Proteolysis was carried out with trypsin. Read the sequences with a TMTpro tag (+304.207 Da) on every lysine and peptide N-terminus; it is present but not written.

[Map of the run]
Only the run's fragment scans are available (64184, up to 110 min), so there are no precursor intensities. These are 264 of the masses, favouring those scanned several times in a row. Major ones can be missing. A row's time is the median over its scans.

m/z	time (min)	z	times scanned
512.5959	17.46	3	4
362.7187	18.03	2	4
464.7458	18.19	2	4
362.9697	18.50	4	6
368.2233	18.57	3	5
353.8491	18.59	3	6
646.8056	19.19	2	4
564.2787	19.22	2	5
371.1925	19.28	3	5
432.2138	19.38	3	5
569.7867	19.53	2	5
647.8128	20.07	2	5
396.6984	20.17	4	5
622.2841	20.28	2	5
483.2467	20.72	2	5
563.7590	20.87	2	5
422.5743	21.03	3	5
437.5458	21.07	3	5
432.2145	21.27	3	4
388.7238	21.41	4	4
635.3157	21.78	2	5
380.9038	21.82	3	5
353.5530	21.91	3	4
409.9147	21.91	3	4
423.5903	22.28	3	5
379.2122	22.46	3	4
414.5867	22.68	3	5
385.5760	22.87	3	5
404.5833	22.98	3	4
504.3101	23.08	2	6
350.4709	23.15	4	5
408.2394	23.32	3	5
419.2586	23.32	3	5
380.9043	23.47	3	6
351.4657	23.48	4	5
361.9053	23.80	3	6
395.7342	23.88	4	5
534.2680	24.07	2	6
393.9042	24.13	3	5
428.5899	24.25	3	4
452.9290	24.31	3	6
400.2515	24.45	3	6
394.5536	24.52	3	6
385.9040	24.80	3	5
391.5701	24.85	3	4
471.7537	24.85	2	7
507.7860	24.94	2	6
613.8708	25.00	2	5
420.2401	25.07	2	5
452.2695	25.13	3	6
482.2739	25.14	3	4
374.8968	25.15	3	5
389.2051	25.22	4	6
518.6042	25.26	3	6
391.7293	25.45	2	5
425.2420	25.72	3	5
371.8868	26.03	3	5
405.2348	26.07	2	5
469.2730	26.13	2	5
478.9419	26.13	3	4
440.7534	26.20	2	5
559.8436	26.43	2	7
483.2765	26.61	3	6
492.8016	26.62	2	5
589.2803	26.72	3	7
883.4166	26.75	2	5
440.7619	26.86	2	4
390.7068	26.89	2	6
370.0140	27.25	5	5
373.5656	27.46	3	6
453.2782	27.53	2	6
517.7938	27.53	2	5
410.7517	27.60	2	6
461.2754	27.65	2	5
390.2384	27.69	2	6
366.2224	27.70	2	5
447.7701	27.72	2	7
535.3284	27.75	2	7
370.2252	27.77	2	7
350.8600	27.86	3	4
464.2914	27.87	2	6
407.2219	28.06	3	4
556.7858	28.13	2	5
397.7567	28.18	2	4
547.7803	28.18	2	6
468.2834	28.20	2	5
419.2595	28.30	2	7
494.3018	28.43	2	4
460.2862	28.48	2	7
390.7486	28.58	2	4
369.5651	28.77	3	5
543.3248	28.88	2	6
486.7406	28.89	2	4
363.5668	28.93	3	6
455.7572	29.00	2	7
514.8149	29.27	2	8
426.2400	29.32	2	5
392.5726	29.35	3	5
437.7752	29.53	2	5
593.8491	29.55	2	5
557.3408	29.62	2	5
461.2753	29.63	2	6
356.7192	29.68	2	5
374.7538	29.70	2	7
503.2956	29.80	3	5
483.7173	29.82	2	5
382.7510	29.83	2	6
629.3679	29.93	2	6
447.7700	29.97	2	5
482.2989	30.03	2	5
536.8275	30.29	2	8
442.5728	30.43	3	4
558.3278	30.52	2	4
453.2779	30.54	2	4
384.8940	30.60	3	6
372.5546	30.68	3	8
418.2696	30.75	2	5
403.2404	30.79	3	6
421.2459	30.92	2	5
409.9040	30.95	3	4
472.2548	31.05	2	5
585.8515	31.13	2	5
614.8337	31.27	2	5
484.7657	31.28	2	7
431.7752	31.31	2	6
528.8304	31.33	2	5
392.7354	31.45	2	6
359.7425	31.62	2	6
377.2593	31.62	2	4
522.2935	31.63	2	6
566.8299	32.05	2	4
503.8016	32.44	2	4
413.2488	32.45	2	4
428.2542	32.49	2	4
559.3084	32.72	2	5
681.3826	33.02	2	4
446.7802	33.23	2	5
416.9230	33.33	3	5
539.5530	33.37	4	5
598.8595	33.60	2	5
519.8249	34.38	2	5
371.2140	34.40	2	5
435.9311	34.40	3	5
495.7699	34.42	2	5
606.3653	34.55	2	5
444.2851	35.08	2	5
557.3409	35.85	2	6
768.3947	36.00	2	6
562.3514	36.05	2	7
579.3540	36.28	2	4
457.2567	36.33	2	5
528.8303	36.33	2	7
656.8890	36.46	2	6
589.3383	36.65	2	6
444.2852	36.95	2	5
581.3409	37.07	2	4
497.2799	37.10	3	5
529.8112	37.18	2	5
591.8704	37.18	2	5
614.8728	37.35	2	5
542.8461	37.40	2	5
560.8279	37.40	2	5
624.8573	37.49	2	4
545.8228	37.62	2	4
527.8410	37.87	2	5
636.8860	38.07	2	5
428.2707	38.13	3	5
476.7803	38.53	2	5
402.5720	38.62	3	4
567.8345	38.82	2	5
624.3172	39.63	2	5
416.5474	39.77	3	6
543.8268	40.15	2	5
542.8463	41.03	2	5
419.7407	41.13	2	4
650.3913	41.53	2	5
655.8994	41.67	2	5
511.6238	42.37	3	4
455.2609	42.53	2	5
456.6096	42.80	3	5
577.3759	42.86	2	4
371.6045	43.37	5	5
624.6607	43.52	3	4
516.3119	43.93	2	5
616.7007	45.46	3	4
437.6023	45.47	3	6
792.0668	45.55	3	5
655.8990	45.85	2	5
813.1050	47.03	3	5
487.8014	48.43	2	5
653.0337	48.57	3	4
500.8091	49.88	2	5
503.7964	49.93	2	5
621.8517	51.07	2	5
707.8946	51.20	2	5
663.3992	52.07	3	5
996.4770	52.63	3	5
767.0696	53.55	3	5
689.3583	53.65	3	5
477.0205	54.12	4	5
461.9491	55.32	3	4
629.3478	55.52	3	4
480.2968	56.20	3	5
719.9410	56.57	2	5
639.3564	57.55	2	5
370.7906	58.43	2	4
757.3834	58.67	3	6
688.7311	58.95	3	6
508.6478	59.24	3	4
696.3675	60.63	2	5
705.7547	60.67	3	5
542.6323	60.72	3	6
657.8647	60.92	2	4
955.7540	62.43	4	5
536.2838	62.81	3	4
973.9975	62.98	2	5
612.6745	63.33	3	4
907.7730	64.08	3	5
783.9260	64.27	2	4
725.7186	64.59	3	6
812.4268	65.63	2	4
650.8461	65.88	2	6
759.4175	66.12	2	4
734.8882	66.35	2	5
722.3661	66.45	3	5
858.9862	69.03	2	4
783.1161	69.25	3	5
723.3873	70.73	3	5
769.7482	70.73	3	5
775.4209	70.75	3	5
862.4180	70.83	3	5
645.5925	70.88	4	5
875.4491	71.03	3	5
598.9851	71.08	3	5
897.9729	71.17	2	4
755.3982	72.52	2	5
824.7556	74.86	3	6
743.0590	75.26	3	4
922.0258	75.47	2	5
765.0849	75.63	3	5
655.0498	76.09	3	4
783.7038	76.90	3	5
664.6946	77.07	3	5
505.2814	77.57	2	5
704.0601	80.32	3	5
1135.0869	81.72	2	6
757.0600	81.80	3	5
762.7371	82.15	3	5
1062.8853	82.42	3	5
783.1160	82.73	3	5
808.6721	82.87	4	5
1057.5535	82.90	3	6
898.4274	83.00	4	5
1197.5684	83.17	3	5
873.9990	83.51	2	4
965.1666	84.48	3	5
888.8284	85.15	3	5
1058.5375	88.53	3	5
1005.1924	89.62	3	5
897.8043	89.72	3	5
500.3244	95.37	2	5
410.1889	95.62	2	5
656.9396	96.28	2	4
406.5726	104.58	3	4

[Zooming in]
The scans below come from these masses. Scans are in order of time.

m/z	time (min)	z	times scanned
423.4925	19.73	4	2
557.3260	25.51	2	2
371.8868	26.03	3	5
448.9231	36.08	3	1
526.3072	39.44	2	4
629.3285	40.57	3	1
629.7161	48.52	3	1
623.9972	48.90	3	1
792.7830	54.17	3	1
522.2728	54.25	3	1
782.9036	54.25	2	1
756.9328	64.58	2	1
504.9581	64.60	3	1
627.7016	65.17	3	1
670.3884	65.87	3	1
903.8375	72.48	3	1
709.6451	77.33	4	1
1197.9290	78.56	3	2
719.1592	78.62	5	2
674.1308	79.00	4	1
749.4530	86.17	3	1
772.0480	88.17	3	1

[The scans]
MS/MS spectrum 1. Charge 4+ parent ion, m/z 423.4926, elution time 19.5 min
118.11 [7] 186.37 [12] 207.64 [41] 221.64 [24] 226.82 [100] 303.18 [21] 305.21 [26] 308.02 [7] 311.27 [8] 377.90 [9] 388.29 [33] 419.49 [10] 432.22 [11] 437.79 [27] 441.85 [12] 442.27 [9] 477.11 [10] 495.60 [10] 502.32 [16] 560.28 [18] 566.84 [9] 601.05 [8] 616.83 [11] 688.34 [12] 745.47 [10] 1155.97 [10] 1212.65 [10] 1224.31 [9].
Plausible peptides:
1. HKEQQEQR 99%
Labelled peaks: [(221.64, "b1^2"), (303.18, "y2"), (305.21, "tag ion"), (377.90, "b4^3"), (432.22, "y3"), (437.79, "b2^2"), (442.27, "b1"), (502.32, "b3^2"), (560.28, "y4"), (616.83, "y7-NH3^2"), (688.34, "y5")]

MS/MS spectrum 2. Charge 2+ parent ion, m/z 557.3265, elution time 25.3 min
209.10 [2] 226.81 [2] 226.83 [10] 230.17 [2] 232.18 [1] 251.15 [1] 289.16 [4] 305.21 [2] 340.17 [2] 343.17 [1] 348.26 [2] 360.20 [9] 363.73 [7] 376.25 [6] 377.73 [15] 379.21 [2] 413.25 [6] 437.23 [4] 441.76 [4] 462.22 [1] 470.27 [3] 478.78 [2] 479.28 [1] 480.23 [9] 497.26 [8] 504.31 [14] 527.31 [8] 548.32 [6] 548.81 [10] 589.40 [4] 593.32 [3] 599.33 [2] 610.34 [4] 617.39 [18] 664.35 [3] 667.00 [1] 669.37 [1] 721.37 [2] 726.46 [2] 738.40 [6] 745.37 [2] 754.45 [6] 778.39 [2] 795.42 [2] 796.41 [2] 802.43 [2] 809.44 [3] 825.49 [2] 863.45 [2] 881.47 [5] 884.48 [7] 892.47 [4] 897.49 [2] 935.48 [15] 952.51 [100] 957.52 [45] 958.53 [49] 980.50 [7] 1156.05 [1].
Plausible peptides:
1. AQIHAGGR 99%
Labelled peaks: [(289.16, "y3"), (305.21, "tag ion"), (343.17, "y4-NH3"), (348.26, "a1"), (360.20, "y4"), (376.25, "b1"), (377.73, "b4^2"), (379.21, "internal-QIH"), (413.25, "b5^2"), (441.76, "b6^2"), (470.27, "b7^2"), (480.23, "y5-NH3"), (497.26, "y5"), (504.31, "b2"), (548.32, "prec-H2O^2"), (548.81, "prec-NH3^2"), (589.40, "a3"), (593.32, "y6-NH3"), (610.34, "y6"), (617.39, "b3"), (721.37, "y7-NH3"), (726.46, "a4"), (738.40, "y7"), (754.45, "b4"), (825.49, "b5")]

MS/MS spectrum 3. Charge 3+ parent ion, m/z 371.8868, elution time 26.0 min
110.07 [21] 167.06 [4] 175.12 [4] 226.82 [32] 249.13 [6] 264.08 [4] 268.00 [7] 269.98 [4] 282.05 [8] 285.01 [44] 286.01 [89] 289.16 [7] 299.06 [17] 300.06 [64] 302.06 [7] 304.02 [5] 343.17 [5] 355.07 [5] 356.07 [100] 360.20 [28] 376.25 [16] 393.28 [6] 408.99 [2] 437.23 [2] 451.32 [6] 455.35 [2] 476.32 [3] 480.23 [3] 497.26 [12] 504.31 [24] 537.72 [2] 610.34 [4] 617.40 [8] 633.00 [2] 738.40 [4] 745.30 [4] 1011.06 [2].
The same neutral mass as scan 2, at another charge. Shared peaks include that scan's b1, b2, b3, y3, y4, y5, y6 and y7.
Plausible peptides:
1. AQIHAGGR 99%
Labelled peaks: [(110.07, "Imm-H"), (175.12, "y1"), (249.13, "y5^2"), (289.16, "y3"), (343.17, "y4-NH3"), (360.20, "y4"), (376.25, "b1"), (476.32, "a2"), (480.23, "y5-NH3"), (497.26, "y5"), (504.31, "b2"), (610.34, "y6"), (617.40, "b3"), (738.40, "y7")]

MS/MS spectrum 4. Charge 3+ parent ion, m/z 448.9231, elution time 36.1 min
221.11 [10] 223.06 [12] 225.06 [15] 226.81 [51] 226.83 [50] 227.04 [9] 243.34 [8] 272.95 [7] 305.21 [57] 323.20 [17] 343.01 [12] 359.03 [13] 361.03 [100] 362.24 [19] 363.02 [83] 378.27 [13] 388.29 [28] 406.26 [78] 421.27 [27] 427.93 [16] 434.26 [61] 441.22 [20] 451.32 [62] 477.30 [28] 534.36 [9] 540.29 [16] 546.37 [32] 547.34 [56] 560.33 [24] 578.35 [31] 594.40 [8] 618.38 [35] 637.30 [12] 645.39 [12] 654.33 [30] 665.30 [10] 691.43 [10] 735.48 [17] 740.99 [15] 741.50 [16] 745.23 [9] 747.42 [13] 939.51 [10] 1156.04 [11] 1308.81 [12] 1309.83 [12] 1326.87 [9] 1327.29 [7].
Plausible peptides:
1. TATLNVHER 99%
Labelled peaks: [(221.11, "y3^2"), (305.21, "tag ion"), (378.27, "a1"), (406.26, "b1"), (441.22, "y3"), (477.30, "b2"), (540.29, "y4"), (560.33, "b3-H2O"), (578.35, "b3"), (637.30, "y5-NH3"), (654.33, "y5"), (691.43, "b4"), (939.51, "y8")]

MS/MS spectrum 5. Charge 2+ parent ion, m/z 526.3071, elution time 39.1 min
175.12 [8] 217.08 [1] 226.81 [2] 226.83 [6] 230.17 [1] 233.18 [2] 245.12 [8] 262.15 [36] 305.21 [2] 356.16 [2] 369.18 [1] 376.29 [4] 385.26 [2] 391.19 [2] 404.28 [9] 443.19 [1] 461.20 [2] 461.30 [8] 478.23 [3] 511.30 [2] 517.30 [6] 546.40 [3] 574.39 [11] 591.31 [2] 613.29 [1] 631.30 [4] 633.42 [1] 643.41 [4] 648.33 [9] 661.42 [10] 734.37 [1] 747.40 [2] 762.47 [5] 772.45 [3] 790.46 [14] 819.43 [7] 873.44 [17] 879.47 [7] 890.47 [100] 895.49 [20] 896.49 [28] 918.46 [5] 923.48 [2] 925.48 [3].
Plausible peptides:
1. VGLSESR 99%
Labelled peaks: [(175.12, "y1"), (245.12, "y2-NH3"), (262.15, "y2"), (305.21, "tag ion"), (376.29, "a1"), (391.19, "y3"), (404.28, "b1"), (461.20, "y4-NH3"), (461.30, "b2"), (478.23, "y4"), (517.30, "prec-H2O^2"), (546.40, "a3"), (574.39, "b3"), (591.31, "y5"), (631.30, "y6-NH3"), (633.42, "a4"), (643.41, "b4-H2O"), (648.33, "y6"), (661.42, "b4"), (762.47, "a5"), (772.45, "b5-H2O"), (790.46, "b5")]

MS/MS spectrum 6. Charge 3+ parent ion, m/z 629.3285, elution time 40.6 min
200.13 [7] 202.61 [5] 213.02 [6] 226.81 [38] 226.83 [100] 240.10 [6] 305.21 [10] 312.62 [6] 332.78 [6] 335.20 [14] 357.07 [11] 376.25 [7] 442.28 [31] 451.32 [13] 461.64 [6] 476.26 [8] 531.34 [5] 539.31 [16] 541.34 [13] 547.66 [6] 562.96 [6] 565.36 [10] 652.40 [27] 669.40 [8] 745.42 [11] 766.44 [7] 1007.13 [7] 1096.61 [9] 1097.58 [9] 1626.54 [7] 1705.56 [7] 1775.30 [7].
Plausible peptides:
1. HVQQM(ox)DDFNK 99%
Labelled peaks: [(305.21, "tag ion"), (335.20, "b3^2"), (442.28, "b1"), (451.32, "y1"), (541.34, "b2"), (565.36, "y2"), (669.40, "b3")]

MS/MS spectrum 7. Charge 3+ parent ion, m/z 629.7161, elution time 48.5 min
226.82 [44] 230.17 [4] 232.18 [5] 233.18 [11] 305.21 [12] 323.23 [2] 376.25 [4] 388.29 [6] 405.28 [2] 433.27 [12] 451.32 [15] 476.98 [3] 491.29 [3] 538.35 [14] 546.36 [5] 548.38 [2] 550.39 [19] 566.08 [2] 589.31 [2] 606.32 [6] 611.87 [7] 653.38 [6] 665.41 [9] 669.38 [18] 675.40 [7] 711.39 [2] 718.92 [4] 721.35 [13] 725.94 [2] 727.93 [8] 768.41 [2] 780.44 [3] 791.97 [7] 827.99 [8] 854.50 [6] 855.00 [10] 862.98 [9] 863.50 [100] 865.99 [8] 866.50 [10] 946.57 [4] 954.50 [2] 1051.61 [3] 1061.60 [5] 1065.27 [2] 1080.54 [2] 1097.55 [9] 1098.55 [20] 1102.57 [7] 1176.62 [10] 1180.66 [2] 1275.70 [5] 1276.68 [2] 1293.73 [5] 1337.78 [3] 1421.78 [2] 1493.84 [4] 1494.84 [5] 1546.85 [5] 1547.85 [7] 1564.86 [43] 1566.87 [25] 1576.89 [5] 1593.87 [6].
Plausible peptides:
1. QLEKDDVK 99%
Labelled peaks: [(305.21, "tag ion"), (405.28, "a1"), (433.27, "b1"), (451.32, "y1"), (546.36, "b2"), (550.39, "y2"), (611.87, "b5^2"), (665.41, "y3"), (669.38, "b6^2"), (675.40, "b3"), (718.92, "b7^2"), (727.93, "y7^2"), (780.44, "y4")]

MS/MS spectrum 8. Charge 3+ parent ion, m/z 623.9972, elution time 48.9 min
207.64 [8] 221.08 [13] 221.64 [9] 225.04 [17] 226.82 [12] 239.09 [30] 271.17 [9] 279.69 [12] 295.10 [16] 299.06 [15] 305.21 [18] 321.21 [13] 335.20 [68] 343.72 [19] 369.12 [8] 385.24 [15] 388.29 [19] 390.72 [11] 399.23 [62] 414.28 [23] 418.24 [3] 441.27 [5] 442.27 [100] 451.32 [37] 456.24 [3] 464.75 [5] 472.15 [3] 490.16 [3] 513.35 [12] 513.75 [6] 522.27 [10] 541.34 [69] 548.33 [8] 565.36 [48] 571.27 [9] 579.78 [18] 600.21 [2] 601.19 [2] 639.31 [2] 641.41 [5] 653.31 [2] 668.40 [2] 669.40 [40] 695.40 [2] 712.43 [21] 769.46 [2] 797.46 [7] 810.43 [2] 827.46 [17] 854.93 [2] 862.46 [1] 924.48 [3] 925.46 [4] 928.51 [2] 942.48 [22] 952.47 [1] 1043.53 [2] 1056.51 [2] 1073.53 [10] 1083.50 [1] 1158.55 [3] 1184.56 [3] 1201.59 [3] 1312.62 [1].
Against scan 6, this peptide measures about 15.99 Da lighter. Shared peaks include scan 6's b1, b2, b3, b3^2, y1 and y2.
Plausible peptides:
1. HVQQMDDFNK 99%
Labelled peaks: [(221.64, "b1^2"), (271.17, "b2^2"), (305.21, "tag ion"), (335.20, "b3^2"), (390.72, "b4-NH3^2"), (399.23, "b4^2"), (414.28, "a1"), (442.27, "b1"), (451.32, "y1"), (456.24, "b5-NH3^2"), (464.75, "b5^2"), (490.16, "internal-QMDD"), (513.35, "a2"), (513.75, "b6-NH3^2"), (522.27, "b6^2"), (541.34, "b2"), (548.33, "y2-NH3"), (565.36, "y2"), (571.27, "b7-NH3^2"), (579.78, "b7^2"), (641.41, "a3"), (653.31, "b8^2"), (669.40, "b3"), (695.40, "y3-NH3"), (712.43, "y3"), (769.46, "a4"), (797.46, "b4"), (810.43, "y4-NH3"), (827.46, "y4"), (924.48, "y5-H2O"), (925.46, "y5-NH3"), (942.48, "y5"), (1043.53, "b6"), (1056.51, "y6-NH3"), (1073.53, "y6"), (1158.55, "b7"), (1184.56, "y7-NH3"), (1201.59, "y7"), (1312.62, "y8-NH3")]

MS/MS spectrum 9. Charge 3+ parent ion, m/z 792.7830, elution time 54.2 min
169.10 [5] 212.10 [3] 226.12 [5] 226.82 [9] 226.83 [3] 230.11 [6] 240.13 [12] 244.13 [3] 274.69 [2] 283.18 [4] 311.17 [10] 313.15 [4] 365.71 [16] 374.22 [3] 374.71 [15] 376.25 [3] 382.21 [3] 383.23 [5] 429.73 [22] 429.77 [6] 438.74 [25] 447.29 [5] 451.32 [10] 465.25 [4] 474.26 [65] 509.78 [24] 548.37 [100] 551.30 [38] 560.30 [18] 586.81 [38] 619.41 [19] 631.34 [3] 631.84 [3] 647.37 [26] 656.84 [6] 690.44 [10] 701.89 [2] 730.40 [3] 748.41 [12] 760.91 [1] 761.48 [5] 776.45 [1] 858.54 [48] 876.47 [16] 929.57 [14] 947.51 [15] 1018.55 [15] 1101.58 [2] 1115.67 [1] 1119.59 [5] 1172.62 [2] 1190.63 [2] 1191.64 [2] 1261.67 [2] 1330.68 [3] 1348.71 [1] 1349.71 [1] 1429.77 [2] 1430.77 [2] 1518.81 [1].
Plausible peptides:
1. AAAETQAATAASVAPAAAPK 99%
Labelled peaks: [(169.10, "internal-AP"), (212.10, "internal-TQ-H2O"), (226.12, "internal-AAT-H2O"), (230.11, "internal-TQ"), (240.13, "internal-APA"), (244.13, "internal-AAT"), (274.69, "y2^2"), (311.17, "internal-APAA"), (376.25, "b1"), (429.77, "y6^2"), (447.29, "b2"), (451.32, "y1"), (548.37, "y2"), (619.41, "y3"), (647.37, "b4"), (690.44, "y4"), (730.40, "b5-H2O"), (748.41, "b5"), (761.48, "y5"), (858.54, "y6"), (876.47, "b6"), (929.57, "y7"), (947.51, "b7"), (1018.55, "b8"), (1101.58, "b9-H2O"), (1115.67, "y9"), (1119.59, "b9"), (1172.62, "b10-H2O"), (1190.63, "b10"), (1191.64, "b10 iso1"), (1261.67, "b11"), (1330.68, "b12-H2O"), (1348.71, "b12"), (1349.71, "b12 iso1"), (1429.77, "b13-H2O"), (1430.77, "b13-H2O iso1"), (1518.81, "b14")]

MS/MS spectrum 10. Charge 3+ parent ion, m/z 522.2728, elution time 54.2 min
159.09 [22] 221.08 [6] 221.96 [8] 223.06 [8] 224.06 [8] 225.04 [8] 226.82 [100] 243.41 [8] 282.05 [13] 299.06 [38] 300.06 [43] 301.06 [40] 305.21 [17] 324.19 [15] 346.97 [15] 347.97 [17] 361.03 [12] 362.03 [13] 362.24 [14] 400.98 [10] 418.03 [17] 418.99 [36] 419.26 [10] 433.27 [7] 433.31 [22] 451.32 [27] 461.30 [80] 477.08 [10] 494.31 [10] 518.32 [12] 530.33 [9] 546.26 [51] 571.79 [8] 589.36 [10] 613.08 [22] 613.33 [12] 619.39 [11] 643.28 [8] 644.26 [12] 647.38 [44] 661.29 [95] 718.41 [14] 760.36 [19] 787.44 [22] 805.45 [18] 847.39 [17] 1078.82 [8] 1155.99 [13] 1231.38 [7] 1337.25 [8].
Plausible peptides:
1. GVWASVN(deam)GEGQR 99%
Labelled peaks: [(159.09, "Imm-W"), (305.21, "tag ion"), (362.24, "b1"), (433.31, "a2"), (461.30, "b2"), (546.26, "y5"), (619.39, "a3"), (643.28, "y6-H2O"), (644.26, "y6-NH3"), (647.38, "b3"), (661.29, "y6"), (718.41, "b4"), (760.36, "y7"), (787.44, "b5-H2O"), (805.45, "b5"), (847.39, "y8")]

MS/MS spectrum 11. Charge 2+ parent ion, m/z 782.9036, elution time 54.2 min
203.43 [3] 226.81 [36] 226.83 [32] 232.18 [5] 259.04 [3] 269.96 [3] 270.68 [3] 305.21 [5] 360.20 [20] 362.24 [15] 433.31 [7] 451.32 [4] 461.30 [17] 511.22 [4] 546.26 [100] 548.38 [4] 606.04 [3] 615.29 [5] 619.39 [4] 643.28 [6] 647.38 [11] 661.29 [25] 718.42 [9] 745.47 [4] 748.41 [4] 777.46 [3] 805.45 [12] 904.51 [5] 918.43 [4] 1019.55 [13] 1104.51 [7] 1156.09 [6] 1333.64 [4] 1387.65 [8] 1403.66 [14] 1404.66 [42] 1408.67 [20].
Same neutral mass as scan 10, in a different charge state and at about the same time. Shared peaks include that scan's b1, b2, b3, b4, b5, y5 and y6.
Plausible peptides:
1. GVWASVN(deam)GEGQR 99%
Labelled peaks: [(305.21, "tag ion"), (360.20, "y3"), (362.24, "b1"), (433.31, "a2"), (461.30, "b2"), (546.26, "y5"), (619.39, "a3"), (643.28, "y6-H2O"), (647.38, "b3"), (661.29, "y6"), (718.42, "b4"), (777.46, "a5"), (805.45, "b5"), (904.51, "b6"), (918.43, "y9"), (1019.55, "b7"), (1104.51, "y10")]

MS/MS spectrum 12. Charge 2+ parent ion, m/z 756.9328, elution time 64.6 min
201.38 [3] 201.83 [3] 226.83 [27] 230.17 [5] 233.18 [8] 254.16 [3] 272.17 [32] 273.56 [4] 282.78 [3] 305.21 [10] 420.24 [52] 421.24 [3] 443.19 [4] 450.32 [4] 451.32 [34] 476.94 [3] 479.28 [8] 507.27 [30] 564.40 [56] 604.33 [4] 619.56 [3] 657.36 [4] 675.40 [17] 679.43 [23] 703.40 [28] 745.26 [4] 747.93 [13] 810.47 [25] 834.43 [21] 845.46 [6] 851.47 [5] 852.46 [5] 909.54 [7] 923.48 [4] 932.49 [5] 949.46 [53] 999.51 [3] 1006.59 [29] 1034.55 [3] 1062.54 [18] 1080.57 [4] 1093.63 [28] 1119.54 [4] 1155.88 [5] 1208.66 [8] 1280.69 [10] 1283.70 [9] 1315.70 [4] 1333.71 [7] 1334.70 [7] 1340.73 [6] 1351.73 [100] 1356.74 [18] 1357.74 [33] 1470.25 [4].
Plausible peptides:
1. DSPVMDLK 99%
Labelled peaks: [(305.21, "tag ion"), (420.24, "b1"), (443.19, "internal-PVMD"), (451.32, "y1"), (479.28, "a2"), (507.27, "b2"), (564.40, "y2"), (604.33, "b3"), (675.40, "a4"), (679.43, "y3"), (703.40, "b4"), (747.93, "prec-H2O^2"), (810.47, "y4"), (834.43, "b5"), (909.54, "y5"), (949.46, "b6"), (1006.59, "y6"), (1034.55, "a7"), (1062.54, "b7"), (1093.63, "y7")]

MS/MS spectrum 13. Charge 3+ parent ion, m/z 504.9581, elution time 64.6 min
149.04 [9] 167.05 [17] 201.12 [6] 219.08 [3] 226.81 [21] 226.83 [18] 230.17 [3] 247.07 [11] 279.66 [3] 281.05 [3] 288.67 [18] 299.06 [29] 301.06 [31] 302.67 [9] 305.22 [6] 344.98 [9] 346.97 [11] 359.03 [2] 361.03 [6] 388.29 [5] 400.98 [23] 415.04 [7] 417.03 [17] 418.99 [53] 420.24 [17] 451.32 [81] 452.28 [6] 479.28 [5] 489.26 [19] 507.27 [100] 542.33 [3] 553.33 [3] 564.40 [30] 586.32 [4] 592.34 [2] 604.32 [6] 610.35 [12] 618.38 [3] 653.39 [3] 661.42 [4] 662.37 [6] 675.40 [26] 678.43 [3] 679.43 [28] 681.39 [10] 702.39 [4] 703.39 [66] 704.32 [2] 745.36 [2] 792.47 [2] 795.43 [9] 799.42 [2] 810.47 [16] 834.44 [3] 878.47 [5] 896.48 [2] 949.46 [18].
The same neutral mass as scan 12, at another charge and at about the same time. Recurring here: scan 12's b3, b4, b5, b6, y1, y2, y3 and y4.
Plausible peptides:
1. DSPVMDLK 99%
Labelled peaks: [(219.08, "internal-MD-CO"), (247.07, "internal-MD"), (305.22, "tag ion"), (420.24, "b1"), (451.32, "y1"), (479.28, "a2"), (489.26, "b2-H2O"), (507.27, "b2"), (564.40, "y2"), (586.32, "b3-H2O"), (604.32, "b3"), (661.42, "y3-H2O"), (675.40, "a4"), (679.43, "y3"), (703.39, "b4"), (792.47, "y4-H2O"), (810.47, "y4"), (834.44, "b5"), (949.46, "b6")]

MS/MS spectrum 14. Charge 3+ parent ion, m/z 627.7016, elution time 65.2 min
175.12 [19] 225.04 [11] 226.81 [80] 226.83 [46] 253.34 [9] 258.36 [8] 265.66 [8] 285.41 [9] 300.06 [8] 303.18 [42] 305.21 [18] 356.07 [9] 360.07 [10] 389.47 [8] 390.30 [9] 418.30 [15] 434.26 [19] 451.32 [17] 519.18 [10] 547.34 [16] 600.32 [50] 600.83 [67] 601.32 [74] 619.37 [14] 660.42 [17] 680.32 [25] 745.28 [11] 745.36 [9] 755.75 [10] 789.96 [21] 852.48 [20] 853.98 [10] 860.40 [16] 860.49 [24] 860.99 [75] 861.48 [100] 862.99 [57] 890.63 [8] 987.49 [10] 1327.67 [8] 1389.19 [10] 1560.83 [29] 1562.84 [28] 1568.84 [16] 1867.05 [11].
Plausible peptides:
1. IELIEEKDAGR 55%
2. another sequence or form 45%
Labelled peaks: [(175.12, "y1"), (303.18, "y3"), (305.21, "tag ion"), (390.30, "a1"), (418.30, "b1"), (547.34, "b2"), (660.42, "b3"), (789.96, "b8^2"), (853.98, "b10^2")]

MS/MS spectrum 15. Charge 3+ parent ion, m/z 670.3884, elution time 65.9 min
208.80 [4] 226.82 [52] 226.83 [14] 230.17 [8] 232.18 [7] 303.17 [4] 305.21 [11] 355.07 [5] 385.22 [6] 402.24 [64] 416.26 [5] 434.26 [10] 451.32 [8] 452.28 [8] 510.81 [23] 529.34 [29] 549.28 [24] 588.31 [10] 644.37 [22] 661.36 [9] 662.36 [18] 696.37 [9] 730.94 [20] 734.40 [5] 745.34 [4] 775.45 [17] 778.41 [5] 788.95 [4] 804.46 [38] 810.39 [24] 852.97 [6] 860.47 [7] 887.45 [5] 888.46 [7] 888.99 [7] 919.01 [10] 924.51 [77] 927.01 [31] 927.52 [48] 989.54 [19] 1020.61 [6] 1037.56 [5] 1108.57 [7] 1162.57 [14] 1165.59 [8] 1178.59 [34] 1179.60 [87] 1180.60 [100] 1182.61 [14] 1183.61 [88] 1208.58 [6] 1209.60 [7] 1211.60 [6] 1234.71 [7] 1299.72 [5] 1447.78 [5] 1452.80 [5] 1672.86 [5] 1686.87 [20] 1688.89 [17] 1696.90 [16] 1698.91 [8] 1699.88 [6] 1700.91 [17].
Plausible peptides:
1. EDLLVDKADLNR 99%
Labelled peaks: [(305.21, "tag ion"), (385.22, "y3-NH3"), (402.24, "y3"), (434.26, "b1"), (510.81, "y6^2"), (549.28, "b2"), (588.31, "y5"), (662.36, "b3"), (730.94, "y10^2"), (734.40, "internal-DKAD"), (775.45, "b4"), (804.46, "b9^2"), (989.54, "b6"), (1020.61, "y6"), (1234.71, "y8")]
Likely also present: FQDDILAGR (2+), giving y3 303.17, y4 416.26, y5 529.34, y6 644.37, b4 810.39, y8 887.45

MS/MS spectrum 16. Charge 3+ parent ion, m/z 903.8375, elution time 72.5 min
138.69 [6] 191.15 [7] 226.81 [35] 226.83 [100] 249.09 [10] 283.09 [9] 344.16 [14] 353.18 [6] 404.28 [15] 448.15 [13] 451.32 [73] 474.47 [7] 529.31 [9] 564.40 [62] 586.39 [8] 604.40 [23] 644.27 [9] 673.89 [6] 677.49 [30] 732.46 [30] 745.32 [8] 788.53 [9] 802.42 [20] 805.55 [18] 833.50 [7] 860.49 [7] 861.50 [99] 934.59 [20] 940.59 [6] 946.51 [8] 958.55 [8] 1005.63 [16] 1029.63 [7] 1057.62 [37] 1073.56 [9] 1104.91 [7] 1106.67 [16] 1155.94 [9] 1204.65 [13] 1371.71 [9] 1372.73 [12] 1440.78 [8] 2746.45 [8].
Plausible peptides:
1. VTVQEPVM(ox)GENVTAEQLIK 99%
Labelled peaks: [(344.16, "internal-PVM(ox)"), (404.28, "b1"), (448.15, "internal-M(ox)GEN"), (451.32, "y1"), (564.40, "y2"), (586.39, "b3-H2O"), (604.40, "b3"), (677.49, "y3"), (732.46, "b4"), (788.53, "y4-NH3"), (805.55, "y4"), (833.50, "a5"), (861.50, "b5"), (934.59, "y5"), (958.55, "b6"), (1005.63, "y6"), (1029.63, "a7"), (1057.62, "b7"), (1106.67, "y7"), (1204.65, "b8")]

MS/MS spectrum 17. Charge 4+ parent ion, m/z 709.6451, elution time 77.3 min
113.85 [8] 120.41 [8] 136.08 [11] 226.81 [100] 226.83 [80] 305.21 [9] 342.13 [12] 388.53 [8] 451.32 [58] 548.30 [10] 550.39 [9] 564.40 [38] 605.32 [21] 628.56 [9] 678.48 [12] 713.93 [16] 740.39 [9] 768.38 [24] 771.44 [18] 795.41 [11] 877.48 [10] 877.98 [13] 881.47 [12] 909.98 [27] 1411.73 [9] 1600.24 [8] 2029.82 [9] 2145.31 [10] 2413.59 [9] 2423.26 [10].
Plausible peptides:
1. GADGYLLKDM(ox)EPEDLLK 99%
Labelled peaks: [(136.08, "Imm-Y"), (305.21, "tag ion"), (342.13, "internal-PED"), (451.32, "y1"), (548.30, "b3"), (564.40, "y2"), (605.32, "b4"), (713.93, "b8^2"), (740.39, "a5"), (768.38, "b5"), (771.44, "b9^2"), (881.47, "b6")]

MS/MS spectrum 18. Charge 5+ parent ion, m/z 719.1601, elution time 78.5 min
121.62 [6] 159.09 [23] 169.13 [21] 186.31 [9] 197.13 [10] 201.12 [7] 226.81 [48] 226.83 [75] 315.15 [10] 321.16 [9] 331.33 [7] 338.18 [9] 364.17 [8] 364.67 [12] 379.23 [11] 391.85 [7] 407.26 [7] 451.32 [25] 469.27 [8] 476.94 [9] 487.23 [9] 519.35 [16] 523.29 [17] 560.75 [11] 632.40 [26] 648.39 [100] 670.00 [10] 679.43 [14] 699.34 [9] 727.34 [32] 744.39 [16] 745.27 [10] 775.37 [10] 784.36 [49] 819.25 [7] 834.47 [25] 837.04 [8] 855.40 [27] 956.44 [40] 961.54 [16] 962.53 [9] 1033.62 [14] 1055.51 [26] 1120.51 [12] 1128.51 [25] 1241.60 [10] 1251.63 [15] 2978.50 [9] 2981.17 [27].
Plausible peptides:
1. TLEWQTASPPPHDNFSVEPVVTAGPYEYR 90%
Labelled peaks: [(159.09, "Imm-W"), (169.13, "internal-PV-CO"), (197.13, "internal-PV"), (201.12, "internal-VT"), (315.15, "internal-WQ"), (321.16, "y2-NH3"), (338.18, "y2"), (364.17, "y5^2"), (487.23, "internal-WQTA"), (519.35, "b2"), (648.39, "b3"), (727.34, "y5"), (775.37, "y14-NH3^2"), (784.36, "y6"), (834.47, "b4"), (855.40, "y7"), (956.44, "y8"), (962.53, "b5"), (1055.51, "y9"), (1251.63, "y11")]

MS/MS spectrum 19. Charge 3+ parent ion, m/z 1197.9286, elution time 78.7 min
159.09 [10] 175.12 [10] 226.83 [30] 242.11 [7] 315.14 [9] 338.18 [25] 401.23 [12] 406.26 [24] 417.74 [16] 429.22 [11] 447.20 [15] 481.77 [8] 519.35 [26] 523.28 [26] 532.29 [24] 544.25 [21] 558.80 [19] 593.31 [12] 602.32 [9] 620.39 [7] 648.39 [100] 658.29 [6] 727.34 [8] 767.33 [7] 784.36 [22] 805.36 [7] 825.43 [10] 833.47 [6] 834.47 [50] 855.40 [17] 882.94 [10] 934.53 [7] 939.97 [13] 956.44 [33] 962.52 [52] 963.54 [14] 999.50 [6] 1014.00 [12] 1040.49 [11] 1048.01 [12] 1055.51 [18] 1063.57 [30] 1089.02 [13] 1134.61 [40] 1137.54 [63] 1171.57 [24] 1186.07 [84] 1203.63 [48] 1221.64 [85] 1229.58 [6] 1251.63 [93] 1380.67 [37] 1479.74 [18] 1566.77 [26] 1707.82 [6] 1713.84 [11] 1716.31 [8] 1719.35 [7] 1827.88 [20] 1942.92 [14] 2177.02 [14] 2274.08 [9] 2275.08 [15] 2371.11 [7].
Same neutral mass as scan 18, at another charge and at about the same time. Shared peaks include scan 18's b5, y2, y5, y6, y7, y8, y9 and y11.
Plausible peptides:
1. TLEWQTASPPPHDNFSVEPVVTAGPYEYR 99%
Labelled peaks: [(159.09, "Imm-W"), (175.12, "y1"), (315.14, "internal-WQ"), (338.18, "y2"), (406.26, "b1"), (429.22, "internal-PPPH"), (447.20, "internal-PPHD"), (519.35, "b2"), (544.25, "internal-PPPHD"), (620.39, "a3"), (648.39, "b3"), (658.29, "internal-PPPHDN"), (727.34, "y5"), (767.33, "y6-NH3"), (784.36, "y6"), (825.43, "b12^2"), (834.47, "b4"), (855.40, "y7"), (882.94, "b13^2"), (934.53, "a5"), (939.97, "b14^2"), (956.44, "y8"), (962.52, "b5"), (1040.49, "y18^2"), (1048.01, "b16-H2O^2"), (1055.51, "y9"), (1063.57, "b6"), (1089.02, "y19^2"), (1134.61, "b7"), (1137.54, "y20^2"), (1186.07, "y21^2"), (1203.63, "b8-H2O"), (1221.64, "b8"), (1229.58, "y22^2"), (1251.63, "y11"), (1380.67, "y12"), (1479.74, "y13"), (1566.77, "y14"), (1713.84, "y15"), (1827.88, "y16"), (1942.92, "y17"), (2177.02, "y19"), (2274.08, "y20"), (2275.08, "y20 iso1"), (2371.11, "y21")]

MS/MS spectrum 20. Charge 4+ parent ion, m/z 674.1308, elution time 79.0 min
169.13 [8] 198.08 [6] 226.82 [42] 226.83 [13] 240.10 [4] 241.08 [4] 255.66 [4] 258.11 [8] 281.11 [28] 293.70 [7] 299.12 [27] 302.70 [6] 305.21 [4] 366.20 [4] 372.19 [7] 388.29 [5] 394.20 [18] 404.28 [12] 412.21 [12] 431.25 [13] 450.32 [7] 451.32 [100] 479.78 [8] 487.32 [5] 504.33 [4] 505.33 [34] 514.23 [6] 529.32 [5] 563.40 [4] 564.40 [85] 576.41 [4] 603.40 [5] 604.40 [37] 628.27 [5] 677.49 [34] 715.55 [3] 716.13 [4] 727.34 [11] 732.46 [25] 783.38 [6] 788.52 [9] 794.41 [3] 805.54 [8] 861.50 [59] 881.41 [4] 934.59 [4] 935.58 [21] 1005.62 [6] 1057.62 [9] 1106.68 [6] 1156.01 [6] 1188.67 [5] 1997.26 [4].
Compared with scan 16, the neutral mass is about 16.00 Da lighter. Shared peaks include that scan's b7, y1, y2, y3, y4, y5, y6 and y7. Shifted by that mass: scan 16's b8 to 1188.67.
Plausible peptides:
1. VTVQEPVMGENVTAEQLIK 99%
Labelled peaks: [(240.10, "internal-QE-H2O"), (258.11, "internal-QE"), (305.21, "tag ion"), (404.28, "b1"), (451.32, "y1"), (487.32, "b2-H2O"), (505.33, "b2"), (514.23, "internal-PVMGE"), (564.40, "y2"), (576.41, "a3"), (604.40, "b3"), (628.27, "internal-PVMGEN"), (677.49, "y3"), (732.46, "b4"), (788.52, "y4-NH3"), (805.54, "y4"), (861.50, "b5"), (934.59, "y5"), (1005.62, "y6"), (1057.62, "b7"), (1106.68, "y7"), (1188.67, "b8")]

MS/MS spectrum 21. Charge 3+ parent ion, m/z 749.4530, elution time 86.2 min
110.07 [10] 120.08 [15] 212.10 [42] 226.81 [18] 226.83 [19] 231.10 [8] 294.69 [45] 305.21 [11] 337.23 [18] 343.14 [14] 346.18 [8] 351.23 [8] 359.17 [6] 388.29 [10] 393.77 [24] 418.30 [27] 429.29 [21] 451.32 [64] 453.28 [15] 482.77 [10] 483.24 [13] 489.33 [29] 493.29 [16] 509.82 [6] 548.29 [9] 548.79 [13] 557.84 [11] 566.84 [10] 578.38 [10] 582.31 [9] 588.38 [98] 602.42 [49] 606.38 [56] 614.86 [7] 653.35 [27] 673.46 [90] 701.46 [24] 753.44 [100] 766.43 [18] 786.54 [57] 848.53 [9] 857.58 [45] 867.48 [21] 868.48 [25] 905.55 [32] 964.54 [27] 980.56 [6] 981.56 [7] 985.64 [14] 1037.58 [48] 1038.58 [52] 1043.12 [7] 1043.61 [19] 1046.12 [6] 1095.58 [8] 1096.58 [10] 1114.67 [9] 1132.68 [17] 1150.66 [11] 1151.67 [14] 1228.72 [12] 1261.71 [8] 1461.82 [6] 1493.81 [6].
Plausible peptides:
1. LAIALAQEGGIGFIHK 99%
Labelled peaks: [(110.07, "Imm-H"), (120.08, "Imm-F"), (294.69, "y2^2"), (305.21, "tag ion"), (351.23, "y3^2"), (418.30, "b1"), (451.32, "y1"), (453.28, "y5^2"), (489.33, "b2"), (509.82, "y6^2"), (566.84, "y8^2"), (588.38, "y2"), (602.42, "b3"), (673.46, "b4"), (701.46, "y3"), (786.54, "b5"), (848.53, "y4"), (857.58, "b6"), (905.55, "y5"), (985.64, "b7"), (1114.67, "b8"), (1132.68, "y8"), (1228.72, "b10"), (1261.71, "y9")]
Likely also present: STIFPNMIGLTIAVHNGR (3+), giving y3 346.18, y4 483.24, y5 582.31, b3 606.38, y6 653.35, b4 753.44, y7 766.43, y8 867.48, b6 964.54, y9 980.56, y10 1037.58, b7 1095.58, y11 1150.66

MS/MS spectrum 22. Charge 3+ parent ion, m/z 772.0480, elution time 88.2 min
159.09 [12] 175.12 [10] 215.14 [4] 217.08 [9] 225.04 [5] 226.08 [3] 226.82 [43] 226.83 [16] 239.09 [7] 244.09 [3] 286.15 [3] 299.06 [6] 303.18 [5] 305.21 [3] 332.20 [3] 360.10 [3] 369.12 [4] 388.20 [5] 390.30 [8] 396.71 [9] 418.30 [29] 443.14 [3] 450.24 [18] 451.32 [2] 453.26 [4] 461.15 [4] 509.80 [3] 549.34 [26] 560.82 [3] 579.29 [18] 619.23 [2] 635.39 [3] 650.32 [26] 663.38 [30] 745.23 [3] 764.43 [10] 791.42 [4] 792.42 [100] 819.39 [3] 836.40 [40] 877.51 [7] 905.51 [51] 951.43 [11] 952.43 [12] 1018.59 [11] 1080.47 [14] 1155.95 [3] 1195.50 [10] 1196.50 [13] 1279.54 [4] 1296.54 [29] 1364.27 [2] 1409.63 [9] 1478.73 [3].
Plausible peptides:
1. IMNELITDEDWAEFQR 99%
Labelled peaks: [(159.09, "Imm-W"), (175.12, "y1"), (215.14, "internal-IT"), (217.08, "internal-TD"), (226.08, "internal-NE-H2O"), (244.09, "internal-NE"), (286.15, "y2-NH3"), (303.18, "y2"), (305.21, "tag ion"), (360.10, "internal-DED"), (390.30, "a1"), (418.30, "b1"), (450.24, "y3"), (461.15, "internal-TDED"), (549.34, "b2"), (579.29, "y4"), (635.39, "a3"), (650.32, "y5"), (663.38, "b3"), (764.43, "a4"), (792.42, "b4"), (836.40, "y6"), (877.51, "a5"), (905.51, "b5"), (951.43, "y7"), (952.43, "y7 iso1"), (1018.59, "b6"), (1080.47, "y8"), (1195.50, "y9"), (1196.50, "y9 iso1"), (1296.54, "y10"), (1409.63, "y11"), (1478.73, "b10")]

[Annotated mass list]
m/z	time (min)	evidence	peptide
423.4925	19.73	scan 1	HKEQQEQR
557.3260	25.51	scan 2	AQIHAGGR
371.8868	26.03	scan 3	AQIHAGGR
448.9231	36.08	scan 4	TATLNVHER
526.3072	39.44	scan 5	VGLSESR
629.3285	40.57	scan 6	HVQQM(ox)DDFNK
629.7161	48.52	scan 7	QLEKDDVK
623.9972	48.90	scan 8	HVQQMDDFNK
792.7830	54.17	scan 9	AAAETQAATAASVAPAAAPK
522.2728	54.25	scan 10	GVWASVN(deam)GEGQR
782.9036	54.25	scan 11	GVWASVN(deam)GEGQR
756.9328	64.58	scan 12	DSPVMDLK
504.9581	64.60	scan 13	DSPVMDLK
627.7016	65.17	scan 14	IELIEEKDAGR (uncertain)
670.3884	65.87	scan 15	EDLLVDKADLNR
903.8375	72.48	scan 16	VTVQEPVM(ox)GENVTAEQLIK
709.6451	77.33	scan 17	GADGYLLKDM(ox)EPEDLLK
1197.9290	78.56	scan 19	TLEWQTASPPPHDNFSVEPVVTAGPYEYR
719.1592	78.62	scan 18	TLEWQTASPPPHDNFSVEPVVTAGPYEYR
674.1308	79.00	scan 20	VTVQEPVMGENVTAEQLIK
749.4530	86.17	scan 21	LAIALAQEGGIGFIHK
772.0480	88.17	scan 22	IMNELITDEDWAEFQR